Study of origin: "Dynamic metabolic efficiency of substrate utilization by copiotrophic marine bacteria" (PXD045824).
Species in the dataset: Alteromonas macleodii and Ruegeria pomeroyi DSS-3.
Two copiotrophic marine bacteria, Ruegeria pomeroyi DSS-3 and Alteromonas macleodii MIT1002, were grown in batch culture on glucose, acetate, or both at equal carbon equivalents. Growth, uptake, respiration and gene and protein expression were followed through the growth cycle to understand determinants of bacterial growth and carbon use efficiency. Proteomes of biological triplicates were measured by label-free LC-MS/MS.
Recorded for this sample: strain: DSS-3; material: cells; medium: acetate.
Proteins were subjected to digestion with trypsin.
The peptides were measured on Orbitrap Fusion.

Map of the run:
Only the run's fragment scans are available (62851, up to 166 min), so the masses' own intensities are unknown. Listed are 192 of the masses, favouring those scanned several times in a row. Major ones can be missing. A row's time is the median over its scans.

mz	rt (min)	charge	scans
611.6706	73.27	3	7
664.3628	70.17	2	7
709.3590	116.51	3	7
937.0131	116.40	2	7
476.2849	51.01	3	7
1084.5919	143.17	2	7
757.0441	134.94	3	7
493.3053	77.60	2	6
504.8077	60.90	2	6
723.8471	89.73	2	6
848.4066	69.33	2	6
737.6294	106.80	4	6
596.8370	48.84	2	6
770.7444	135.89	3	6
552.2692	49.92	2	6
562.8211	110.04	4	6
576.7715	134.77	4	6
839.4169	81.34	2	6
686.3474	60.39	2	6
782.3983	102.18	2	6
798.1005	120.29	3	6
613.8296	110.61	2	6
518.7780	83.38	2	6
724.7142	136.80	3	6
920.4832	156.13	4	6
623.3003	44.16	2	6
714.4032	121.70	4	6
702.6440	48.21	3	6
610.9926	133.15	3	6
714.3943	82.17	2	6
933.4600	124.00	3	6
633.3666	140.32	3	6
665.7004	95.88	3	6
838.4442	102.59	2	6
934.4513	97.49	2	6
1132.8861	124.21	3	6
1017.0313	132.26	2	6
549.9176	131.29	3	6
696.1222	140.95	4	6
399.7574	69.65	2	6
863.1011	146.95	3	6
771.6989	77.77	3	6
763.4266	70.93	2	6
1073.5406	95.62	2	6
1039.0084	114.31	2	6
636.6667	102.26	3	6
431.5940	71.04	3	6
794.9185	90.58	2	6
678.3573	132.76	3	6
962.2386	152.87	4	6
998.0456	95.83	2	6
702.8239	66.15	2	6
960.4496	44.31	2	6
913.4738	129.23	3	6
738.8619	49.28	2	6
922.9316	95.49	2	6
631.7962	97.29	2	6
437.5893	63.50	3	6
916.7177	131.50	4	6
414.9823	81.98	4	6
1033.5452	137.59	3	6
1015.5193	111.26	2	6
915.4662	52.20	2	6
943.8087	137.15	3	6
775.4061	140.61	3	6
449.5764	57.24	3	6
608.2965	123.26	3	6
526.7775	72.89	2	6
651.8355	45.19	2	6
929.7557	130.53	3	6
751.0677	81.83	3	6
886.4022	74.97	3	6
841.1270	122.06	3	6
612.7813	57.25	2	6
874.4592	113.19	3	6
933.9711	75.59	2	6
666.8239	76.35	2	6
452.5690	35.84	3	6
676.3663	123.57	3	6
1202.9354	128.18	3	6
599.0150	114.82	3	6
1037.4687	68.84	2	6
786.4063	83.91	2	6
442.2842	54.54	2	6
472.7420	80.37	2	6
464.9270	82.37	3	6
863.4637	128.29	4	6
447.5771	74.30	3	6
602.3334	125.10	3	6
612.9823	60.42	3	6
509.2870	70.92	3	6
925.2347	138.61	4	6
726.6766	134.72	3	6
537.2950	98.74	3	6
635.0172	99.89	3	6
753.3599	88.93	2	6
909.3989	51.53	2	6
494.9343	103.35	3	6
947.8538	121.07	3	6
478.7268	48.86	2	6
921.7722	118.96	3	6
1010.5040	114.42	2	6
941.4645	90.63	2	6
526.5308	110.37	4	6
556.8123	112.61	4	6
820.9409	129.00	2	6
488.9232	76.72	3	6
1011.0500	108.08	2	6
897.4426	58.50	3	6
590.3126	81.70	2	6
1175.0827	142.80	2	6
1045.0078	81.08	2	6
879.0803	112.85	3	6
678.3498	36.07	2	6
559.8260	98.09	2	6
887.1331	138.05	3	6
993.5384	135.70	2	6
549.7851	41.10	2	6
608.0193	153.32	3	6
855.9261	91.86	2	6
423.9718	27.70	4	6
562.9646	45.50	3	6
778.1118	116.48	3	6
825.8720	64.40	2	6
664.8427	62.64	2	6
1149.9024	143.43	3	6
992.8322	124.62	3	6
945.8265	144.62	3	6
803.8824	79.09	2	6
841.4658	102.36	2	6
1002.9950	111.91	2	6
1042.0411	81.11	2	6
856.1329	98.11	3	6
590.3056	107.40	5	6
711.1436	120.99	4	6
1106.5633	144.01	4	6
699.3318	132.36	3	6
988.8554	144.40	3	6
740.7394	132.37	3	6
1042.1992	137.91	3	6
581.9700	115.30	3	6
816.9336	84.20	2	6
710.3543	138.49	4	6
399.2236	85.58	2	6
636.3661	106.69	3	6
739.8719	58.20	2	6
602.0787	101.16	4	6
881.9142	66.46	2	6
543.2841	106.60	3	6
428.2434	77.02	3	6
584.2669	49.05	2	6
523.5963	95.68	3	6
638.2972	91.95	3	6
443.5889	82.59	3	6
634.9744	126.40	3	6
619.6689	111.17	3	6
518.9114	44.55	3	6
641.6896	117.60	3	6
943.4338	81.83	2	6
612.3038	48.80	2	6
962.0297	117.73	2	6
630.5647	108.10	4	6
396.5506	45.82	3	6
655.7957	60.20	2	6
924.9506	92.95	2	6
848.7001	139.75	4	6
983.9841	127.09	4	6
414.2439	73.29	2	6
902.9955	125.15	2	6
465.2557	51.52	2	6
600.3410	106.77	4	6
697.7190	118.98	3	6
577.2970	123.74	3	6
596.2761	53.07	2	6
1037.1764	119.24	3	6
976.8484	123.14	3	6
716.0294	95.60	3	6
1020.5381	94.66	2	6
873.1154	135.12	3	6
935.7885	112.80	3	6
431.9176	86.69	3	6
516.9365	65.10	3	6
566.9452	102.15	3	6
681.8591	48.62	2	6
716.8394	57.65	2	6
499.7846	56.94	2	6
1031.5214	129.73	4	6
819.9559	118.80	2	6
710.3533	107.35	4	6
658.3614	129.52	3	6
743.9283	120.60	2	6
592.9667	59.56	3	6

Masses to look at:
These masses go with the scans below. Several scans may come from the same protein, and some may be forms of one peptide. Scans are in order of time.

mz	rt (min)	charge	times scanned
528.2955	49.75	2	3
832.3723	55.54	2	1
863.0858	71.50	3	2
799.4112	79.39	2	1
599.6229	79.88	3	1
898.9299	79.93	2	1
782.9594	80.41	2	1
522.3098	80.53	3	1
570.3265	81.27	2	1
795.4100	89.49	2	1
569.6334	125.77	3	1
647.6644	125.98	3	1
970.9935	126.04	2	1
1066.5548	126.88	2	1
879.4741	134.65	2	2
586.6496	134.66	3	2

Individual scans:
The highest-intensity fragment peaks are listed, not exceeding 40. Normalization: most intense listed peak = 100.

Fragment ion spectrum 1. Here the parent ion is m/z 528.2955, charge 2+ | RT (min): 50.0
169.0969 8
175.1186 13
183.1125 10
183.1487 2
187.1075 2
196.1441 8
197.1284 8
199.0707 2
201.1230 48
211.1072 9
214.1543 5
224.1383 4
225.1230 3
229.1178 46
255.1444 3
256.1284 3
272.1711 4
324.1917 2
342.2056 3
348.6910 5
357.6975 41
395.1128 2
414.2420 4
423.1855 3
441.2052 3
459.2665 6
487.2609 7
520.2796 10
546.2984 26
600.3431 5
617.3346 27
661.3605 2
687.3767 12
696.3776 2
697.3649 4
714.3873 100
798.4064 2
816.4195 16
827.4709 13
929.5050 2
Candidate sequences:
* EVLPASGQVR: 99%
Assigned peaks:
169.0969  int(PA)
175.1186  y1
201.1230  a2
211.1072  b2-18
229.1178  b2
256.1284  int(PAS)
324.1917  b3-18
342.2056  b3
348.6910  y7-18^2+
357.6975  y7^2+
414.2420  y8^2+
441.2052  int(PASGQ)
459.2665  y4
546.2984  y5
617.3346  y6
696.3776  y7-18
697.3649  y7-17
714.3873  y7
827.4709  y8
Further peaks fit a co-eluting peptide: QLESLQSPR (2+, m/z 529.29): y2 272.1711, y4 487.2609, y5 600.3431, y6 687.3767, y7 816.4195, y8 929.5050

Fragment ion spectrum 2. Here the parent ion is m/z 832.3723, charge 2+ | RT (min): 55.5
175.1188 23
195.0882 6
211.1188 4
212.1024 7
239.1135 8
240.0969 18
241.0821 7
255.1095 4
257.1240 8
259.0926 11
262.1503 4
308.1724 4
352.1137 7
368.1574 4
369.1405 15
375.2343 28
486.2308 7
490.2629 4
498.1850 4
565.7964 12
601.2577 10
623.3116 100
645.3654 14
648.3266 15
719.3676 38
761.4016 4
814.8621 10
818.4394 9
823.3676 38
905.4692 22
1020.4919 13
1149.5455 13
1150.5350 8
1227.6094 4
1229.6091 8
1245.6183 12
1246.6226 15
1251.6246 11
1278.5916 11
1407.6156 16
Candidate sequences:
* QQEEEDSVASADLSR: 99%
Assigned peaks:
175.1188  y1
239.1135  b2-18
240.0969  b2-17
241.0821  int(EE-18)
257.1240  b2
259.0926  int(EE)
262.1503  y2
368.1574  b3-18
369.1405  b3-17
375.2343  y3
490.2629  y4
498.1850  b4-17
648.3266  y6
719.3676  y7
818.4394  y8
823.3676  p-18^2+
905.4692  y9
1020.4919  y10
1149.5455  y11
1278.5916  y12
1407.6156  y13

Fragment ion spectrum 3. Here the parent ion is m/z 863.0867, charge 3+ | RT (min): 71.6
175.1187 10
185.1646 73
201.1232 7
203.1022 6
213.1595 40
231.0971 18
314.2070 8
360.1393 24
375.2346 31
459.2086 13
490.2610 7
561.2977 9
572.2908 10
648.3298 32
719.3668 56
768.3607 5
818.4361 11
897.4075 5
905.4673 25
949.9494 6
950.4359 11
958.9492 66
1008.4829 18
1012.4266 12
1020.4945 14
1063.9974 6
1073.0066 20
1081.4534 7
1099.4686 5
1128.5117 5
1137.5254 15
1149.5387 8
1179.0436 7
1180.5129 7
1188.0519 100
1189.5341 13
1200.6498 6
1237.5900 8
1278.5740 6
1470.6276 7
Relative to scan 2, the neutral mass is about 923.51 Da heavier. The peaks in common include scan 2's y4, y6, y7, y8, y9, y10, y11 and y12.
Candidate sequences:
* IVTEEVPRQQEEEDSVASADLSR: 99%
Assigned peaks:
175.1187  y1
185.1646  a2
201.1232  int(VT)
203.1022  int(TE-28)
213.1595  b2
231.0971  int(TE)
314.2070  b3
360.1393  int(TEE)
375.2346  y3
459.2086  int(VTEE)
490.2610  y4
561.2977  y5
572.2908  b5
648.3298  y6
719.3668  y7
768.3607  int(PRQQEE)
818.4361  y8
905.4673  y9
949.9494  y17-18^2+
950.4359  y17-17^2+
958.9492  y17^2+
1008.4829  y18^2+
1020.4945  y10
1063.9974  y19-18^2+
1073.0066  y19^2+
1128.5117  y20-18^2+
1137.5254  y20^2+
1149.5387  y11
1179.0436  y21-18^2+
1188.0519  y21^2+
1237.5900  y22^2+
1278.5740  y12

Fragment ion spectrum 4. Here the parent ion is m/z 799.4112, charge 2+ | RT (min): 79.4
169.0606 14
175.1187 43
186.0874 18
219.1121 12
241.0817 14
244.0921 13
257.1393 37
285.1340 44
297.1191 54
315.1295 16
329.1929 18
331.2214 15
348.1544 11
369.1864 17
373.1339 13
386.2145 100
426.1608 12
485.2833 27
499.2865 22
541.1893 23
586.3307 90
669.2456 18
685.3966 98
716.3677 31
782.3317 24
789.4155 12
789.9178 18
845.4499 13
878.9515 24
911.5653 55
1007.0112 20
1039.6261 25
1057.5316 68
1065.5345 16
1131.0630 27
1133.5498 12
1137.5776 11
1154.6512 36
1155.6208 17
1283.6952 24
Candidate sequences:
* EGQEDQLIVTVGPGR: 99%
Assigned peaks:
169.0606  b2-18
175.1187  y1
186.0874  int(GQ)
244.0921  int(DQ)
297.1191  b3-18
315.1295  b3
329.1929  y3
369.1864  y4-17
373.1339  int(QED)
386.2145  y4
426.1608  b4-18
485.2833  y5
541.1893  b5-18
586.3307  y6
669.2456  b6-18
685.3966  y7
782.3317  b7-18
911.5653  y9
1039.6261  y10
1154.6512  y11
1283.6952  y12

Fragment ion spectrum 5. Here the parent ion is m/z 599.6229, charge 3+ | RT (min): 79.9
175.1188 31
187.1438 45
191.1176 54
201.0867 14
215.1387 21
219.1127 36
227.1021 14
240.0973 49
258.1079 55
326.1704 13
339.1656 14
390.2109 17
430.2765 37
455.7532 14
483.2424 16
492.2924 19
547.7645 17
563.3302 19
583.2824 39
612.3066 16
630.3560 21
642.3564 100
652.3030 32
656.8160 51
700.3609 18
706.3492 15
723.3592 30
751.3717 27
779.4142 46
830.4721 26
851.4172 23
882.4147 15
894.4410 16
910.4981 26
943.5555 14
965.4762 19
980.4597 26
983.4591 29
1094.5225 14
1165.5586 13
Candidate sequences:
* GAEQVFAEADHPDLAAR: 99%
Assigned peaks:
175.1188  y1
191.1176  int(FA-28)
201.0867  int(AE)
219.1127  int(FA)
240.0973  b3-18
258.1079  b3
326.1704  int(PDL)
390.2109  y7^2+
430.2765  y4
483.2424  y9^2+
547.7645  y10^2+
583.2824  y11^2+
642.3564  y6
656.8160  y12^2+
706.3492  y13^2+
779.4142  y7
894.4410  y8
965.4762  y9
1094.5225  y10
1165.5586  y11

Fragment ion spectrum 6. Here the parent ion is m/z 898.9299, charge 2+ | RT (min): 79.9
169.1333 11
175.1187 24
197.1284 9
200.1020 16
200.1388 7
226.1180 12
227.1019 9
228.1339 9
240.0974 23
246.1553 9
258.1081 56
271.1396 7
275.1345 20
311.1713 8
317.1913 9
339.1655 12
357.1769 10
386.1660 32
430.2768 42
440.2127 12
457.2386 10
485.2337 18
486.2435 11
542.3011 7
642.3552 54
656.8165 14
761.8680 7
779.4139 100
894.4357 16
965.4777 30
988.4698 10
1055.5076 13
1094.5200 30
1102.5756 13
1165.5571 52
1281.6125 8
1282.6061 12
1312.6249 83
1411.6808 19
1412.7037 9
The same neutral mass as scan 5, in a different charge state and at about the same time. The peaks in common include that scan's y4, y6, y7, y8, y9, y10, y11 and y12^2+.
Candidate sequences:
* GAEQVFAEADHPDLAAR: 99%
Assigned peaks:
175.1187  y1
200.1388  int(QV-28)
228.1339  int(QV)
240.0974  b3-18
246.1553  y2
258.1081  b3
317.1913  y3
339.1655  int(EQV-18)
357.1769  int(EQV)
386.1660  b4
430.2768  y4
457.2386  a5
485.2337  b5
642.3552  y6
656.8165  y12^2+
761.8680  y14-17^2+
779.4139  y7
894.4357  y8
965.4777  y9
1094.5200  y10
1165.5571  y11
1312.6249  y12
1411.6808  y13

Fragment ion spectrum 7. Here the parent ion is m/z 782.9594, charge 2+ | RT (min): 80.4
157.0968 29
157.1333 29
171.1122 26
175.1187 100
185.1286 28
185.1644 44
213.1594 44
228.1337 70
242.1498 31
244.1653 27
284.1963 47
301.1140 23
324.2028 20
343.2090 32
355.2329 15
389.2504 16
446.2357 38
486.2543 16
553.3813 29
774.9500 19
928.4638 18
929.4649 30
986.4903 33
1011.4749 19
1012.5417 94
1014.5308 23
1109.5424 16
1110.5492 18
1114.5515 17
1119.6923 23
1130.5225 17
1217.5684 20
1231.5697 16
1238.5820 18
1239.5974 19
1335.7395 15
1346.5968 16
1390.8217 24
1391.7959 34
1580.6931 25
Candidate sequences:
* LVALRPVIQEAAER: 90%
Assigned peaks:
175.1187  y1
185.1644  a2
213.1594  b2
284.1963  b3
446.2357  y4
553.3813  b5
1012.5417  y9
1119.6923  b10
1335.7395  y12-17

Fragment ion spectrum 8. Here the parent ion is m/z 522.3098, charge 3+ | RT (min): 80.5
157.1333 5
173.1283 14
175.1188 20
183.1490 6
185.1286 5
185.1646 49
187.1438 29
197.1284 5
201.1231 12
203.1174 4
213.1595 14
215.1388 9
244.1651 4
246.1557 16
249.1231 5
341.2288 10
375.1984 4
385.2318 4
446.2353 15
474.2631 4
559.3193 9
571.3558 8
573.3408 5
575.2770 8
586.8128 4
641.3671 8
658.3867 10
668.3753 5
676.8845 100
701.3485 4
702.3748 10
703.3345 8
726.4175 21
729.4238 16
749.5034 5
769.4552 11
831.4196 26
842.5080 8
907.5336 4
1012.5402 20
Same neutral mass as scan 7, in a different charge state and at about the same time. The peaks in common include scan 7's b2, y1, y4 and y9.
Candidate sequences:
* LVALRPVIQEAAER: 99%
Assigned peaks:
157.1333  int(AL-28)
175.1188  y1
185.1286  int(AL)
185.1646  a2
197.1284  int(PV)
213.1595  b2
341.2288  int(ALR)
375.1984  y3
446.2353  y4
575.2770  y5
641.3671  y11^2+
668.3753  y12-17^2+
676.8845  y12^2+
703.3345  y6
726.4175  y13^2+
749.5034  b7
1012.5402  y9
Further peaks fit a co-eluting peptide: SLIASPLVSR (2+, m/z 521.82): b2 201.1231, y5 571.3558, y6 658.3867, y7 729.4238, y8 842.5080

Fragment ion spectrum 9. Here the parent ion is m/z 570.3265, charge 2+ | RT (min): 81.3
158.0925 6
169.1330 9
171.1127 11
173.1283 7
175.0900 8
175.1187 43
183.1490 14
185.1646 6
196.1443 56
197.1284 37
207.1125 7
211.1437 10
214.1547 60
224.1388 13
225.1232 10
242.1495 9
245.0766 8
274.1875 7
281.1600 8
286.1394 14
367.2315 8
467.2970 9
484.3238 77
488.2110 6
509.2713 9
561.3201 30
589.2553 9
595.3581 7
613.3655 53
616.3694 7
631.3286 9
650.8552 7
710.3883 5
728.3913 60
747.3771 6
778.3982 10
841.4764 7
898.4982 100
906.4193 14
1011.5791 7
Candidate sequences:
* QIGLDEPLVR: 99%
Assigned peaks:
158.0925  y1-17
171.1127  int(IG)
175.1187  y1
183.1490  int(PL-28)
211.1437  int(PL)
214.1547  a2
224.1388  b2-18
225.1232  b2-17
242.1495  b2
245.0766  int(DE)
274.1875  y2
281.1600  b3-18
286.1394  int(GLD)
467.2970  y4-17
484.3238  y4
509.2713  b5-18
561.3201  p-18^2+
595.3581  y5-18
613.3655  y5
710.3883  y6-18
728.3913  y6
841.4764  y7
898.4982  y8
1011.5791  y9

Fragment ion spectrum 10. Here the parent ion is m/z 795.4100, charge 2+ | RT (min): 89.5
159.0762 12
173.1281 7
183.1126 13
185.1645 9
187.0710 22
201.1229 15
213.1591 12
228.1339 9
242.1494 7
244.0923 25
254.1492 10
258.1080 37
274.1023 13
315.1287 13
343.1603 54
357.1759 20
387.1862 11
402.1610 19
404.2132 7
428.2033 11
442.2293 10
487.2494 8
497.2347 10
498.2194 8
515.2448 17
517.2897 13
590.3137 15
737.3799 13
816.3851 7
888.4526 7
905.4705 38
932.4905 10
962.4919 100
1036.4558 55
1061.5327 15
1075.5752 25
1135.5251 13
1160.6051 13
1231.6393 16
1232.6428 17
Candidate sequences:
* ISADQIGPAFSDQIK: 99%
Assigned peaks:
173.1281  a2
183.1126  b2-18
201.1229  b2
254.1492  b3-18
274.1023  int(SAD)
315.1287  int(ADQ)
387.1862  b4
402.1610  int(SADQ)
487.2494  a5
497.2347  b5-18
498.2194  b5-17
515.2448  b5
590.3137  y5
737.3799  y6
905.4705  y8
962.4919  y9
1075.5752  y10
Further peaks fit a co-eluting peptide: DAAVAVETAKDWVGR (2+, m/z 794.41): b2 187.0710, b3 258.1080, b4 357.1759, y4 517.2897, y8 932.4905, y9 1061.5327, y10 1160.6051, y11 1231.6393

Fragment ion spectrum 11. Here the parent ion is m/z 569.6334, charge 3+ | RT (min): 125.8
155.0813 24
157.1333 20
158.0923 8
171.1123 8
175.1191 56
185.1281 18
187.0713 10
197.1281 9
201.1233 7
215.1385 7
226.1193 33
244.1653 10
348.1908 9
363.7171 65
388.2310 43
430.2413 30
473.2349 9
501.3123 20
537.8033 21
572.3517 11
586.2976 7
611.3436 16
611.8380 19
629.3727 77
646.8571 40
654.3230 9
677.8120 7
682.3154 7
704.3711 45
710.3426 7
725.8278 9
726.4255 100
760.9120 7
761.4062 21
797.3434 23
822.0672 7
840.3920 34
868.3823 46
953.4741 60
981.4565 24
Candidate sequences: unassigned

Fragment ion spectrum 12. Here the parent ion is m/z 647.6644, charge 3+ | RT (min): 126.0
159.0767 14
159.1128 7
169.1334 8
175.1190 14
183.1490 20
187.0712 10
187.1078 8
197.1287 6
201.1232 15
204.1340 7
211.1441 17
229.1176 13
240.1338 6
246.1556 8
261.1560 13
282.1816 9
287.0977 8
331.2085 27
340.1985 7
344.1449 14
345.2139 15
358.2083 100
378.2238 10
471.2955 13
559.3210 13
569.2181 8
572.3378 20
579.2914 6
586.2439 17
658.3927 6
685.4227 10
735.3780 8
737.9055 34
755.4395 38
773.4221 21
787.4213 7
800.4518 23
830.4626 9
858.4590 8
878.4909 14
Candidate sequences:
* DADGNLVLDDLDLTLPGGK: 99%
Assigned peaks:
159.0767  a2
187.0712  b2
187.1078  y2-17
204.1340  y2
261.1560  y3
287.0977  int(DGN)
340.1985  y4-18
344.1449  int(LDD)
358.2083  y4
471.2955  y5
569.2181  b6-17
572.3378  y6
586.2439  b6
685.4227  y7
800.4518  y8

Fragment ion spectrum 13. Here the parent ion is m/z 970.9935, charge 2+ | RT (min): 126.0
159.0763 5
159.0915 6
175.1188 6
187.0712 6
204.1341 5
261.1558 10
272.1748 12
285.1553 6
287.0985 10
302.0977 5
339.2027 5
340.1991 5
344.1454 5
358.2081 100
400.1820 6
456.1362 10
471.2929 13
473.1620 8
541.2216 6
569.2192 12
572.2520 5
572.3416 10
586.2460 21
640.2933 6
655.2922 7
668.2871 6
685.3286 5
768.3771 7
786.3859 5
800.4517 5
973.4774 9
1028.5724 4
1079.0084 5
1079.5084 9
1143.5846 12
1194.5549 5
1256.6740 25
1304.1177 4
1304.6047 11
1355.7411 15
The same neutral mass as scan 12, in a different charge state and at about the same time. The peaks in common include scan 12's b2, b6, y2, y3, y4, y5, y6 and y8.
Candidate sequences:
* DADGNLVLDDLDLTLPGGK: 99%
Assigned peaks:
159.0763  a2
187.0712  b2
204.1341  y2
261.1558  y3
285.1553  int(GNL)
287.0985  int(DGN)
302.0977  b3
340.1991  y4-18
344.1454  int(LDD)
358.2081  y4
400.1820  int(DGNL)
456.1362  b5-17
471.2929  y5
473.1620  b5
569.2192  b6-17
572.3416  y6
586.2460  b6
668.2871  b7-17
800.4517  y8
1143.5846  y11
1256.6740  y12
1355.7411  y13

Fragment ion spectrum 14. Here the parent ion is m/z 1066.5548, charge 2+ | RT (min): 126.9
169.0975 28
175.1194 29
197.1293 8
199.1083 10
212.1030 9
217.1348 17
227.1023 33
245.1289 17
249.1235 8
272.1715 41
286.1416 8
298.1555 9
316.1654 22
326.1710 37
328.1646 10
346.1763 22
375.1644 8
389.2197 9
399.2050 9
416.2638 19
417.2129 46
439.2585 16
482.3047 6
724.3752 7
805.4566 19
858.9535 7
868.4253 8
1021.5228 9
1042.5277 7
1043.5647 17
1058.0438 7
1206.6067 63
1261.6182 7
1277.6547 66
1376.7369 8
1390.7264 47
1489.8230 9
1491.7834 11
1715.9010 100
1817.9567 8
Candidate sequences:
* APFTPEVLAGQTDFLEQIR: 99%
Assigned peaks:
169.0975  b2
175.1194  y1
199.1083  int(TP)
217.1348  int(PF-28)
227.1023  int(PE)
245.1289  int(PF)
249.1235  int(FT)
298.1555  b3-18
316.1654  b3
326.1710  int(PEV)
328.1646  int(PFT-18)
346.1763  int(PFT)
389.2197  a4
399.2050  b4-18
416.2638  y3
417.2129  b4
439.2585  int(PEVL)
724.3752  b7-18
805.4566  y6
1021.5228  y8
1058.0438  p-17^2+
1206.6067  y10
1277.6547  y11
1390.7264  y12
1489.8230  y13
1715.9010  y15

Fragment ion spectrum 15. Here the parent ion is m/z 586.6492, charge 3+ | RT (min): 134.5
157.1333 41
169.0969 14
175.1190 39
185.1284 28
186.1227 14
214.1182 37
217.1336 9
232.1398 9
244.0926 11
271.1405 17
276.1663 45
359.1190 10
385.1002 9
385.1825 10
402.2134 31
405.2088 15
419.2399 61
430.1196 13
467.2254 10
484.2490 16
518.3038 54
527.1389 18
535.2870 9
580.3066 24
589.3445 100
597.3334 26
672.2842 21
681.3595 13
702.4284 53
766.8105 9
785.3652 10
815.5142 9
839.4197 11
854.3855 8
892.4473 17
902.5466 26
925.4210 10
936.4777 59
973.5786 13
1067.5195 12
Candidate sequences:
* ALEDDQLASLLAVPFR: 99%
Assigned peaks:
157.1333  a2
175.1190  y1
185.1284  b2
244.0926  int(DQ)
359.1190  int(DDQ)
402.2134  y3-17
419.2399  y3
518.3038  y4
589.3445  y5
672.2842  b6
702.4284  y6
785.3652  b7
815.5142  y7
902.5466  y8
925.4210  b9-18
973.5786  y9

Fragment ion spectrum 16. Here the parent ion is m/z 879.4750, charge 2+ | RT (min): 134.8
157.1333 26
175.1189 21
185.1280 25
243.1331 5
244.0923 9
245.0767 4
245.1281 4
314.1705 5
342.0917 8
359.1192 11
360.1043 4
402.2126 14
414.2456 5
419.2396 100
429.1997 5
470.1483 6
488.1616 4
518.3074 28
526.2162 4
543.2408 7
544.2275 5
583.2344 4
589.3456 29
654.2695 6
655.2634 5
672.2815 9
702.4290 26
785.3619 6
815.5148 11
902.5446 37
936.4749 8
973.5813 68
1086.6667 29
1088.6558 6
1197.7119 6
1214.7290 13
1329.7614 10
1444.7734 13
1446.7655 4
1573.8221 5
Same neutral mass as scan 15, in a different charge state and at about the same time. Shared peaks include scan 15's y1, y3, y4, y5, y6, y7, y8 and y9.
Candidate sequences:
* ALEDDQLASLLAVPFR: 99%
Assigned peaks:
157.1333  a2
175.1189  y1
185.1280  b2
243.1331  int(LE)
244.0923  int(DQ)
245.0767  int(ED)
245.1281  int(PF)
314.1705  b3
342.0917  int(EDD-18)
359.1192  int(DDQ)
360.1043  int(EDD)
402.2126  y3-17
419.2396  y3
429.1997  b4
488.1616  int(EDDQ)
518.3074  y4
526.2162  b5-18
544.2275  b5
589.3456  y5
654.2695  b6-18
672.2815  b6
702.4290  y6
785.3619  b7
815.5148  y7
902.5446  y8
973.5813  y9
1086.6667  y10
1214.7290  y11
1329.7614  y12
1444.7734  y13
1573.8221  y14

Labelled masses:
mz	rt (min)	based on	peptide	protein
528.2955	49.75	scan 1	EVLPASGQVR	ABC transporter, transmembrane ATP-binding protein, putative (Q5LVX1)
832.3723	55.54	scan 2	QQEEEDSVASADLSR	ABC transporter, transmembrane ATP-binding protein, putative (Q5LVX1)
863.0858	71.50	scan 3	IVTEEVPRQQEEEDSVASADLSR	ABC transporter, transmembrane ATP-binding protein, putative (Q5LVX1)
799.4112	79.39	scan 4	EGQEDQLIVTVGPGR	ABC transporter, transmembrane ATP-binding protein, putative (Q5LVX1)
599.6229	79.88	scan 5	GAEQVFAEADHPDLAAR	ABC transporter, transmembrane ATP-binding protein, putative (Q5LVX1)
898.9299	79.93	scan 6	GAEQVFAEADHPDLAAR	ABC transporter, transmembrane ATP-binding protein, putative (Q5LVX1)
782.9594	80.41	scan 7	LVALRPVIQEAAER	ABC transporter, transmembrane ATP-binding protein, putative (Q5LVX1)
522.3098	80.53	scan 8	LVALRPVIQEAAER	ABC transporter, transmembrane ATP-binding protein, putative (Q5LVX1)
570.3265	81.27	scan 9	QIGLDEPLVR	ABC transporter, transmembrane ATP-binding protein, putative (Q5LVX1)
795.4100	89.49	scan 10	ISADQIGPAFSDQIK	ABC transporter, transmembrane ATP-binding protein, putative (Q5LVX1)
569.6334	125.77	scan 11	not assigned	-
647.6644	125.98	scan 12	DADGNLVLDDLDLTLPGGK	ABC transporter, transmembrane ATP-binding protein, putative (Q5LVX1)
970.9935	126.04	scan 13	DADGNLVLDDLDLTLPGGK	ABC transporter, transmembrane ATP-binding protein, putative (Q5LVX1)
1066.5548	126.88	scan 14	APFTPEVLAGQTDFLEQIR	ABC transporter, transmembrane ATP-binding protein, putative (Q5LVX1)
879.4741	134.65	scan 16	ALEDDQLASLLAVPFR	ABC transporter, transmembrane ATP-binding protein, putative (Q5LVX1)
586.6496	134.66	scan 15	ALEDDQLASLLAVPFR	ABC transporter, transmembrane ATP-binding protein, putative (Q5LVX1)

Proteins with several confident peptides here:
- Scans 1, 2, 3, 4, 5, 6, 7, 8, 9, 10, 12, 13, 14, 15 and 16: 11 peptides of ABC transporter, transmembrane ATP-binding protein, putative (SPO0574, Q5LVX1). These scans cover residues 387-405, 427-436, 542-572, 604-632, 682-712, 876-898 and 961-975 of its 1032 residues.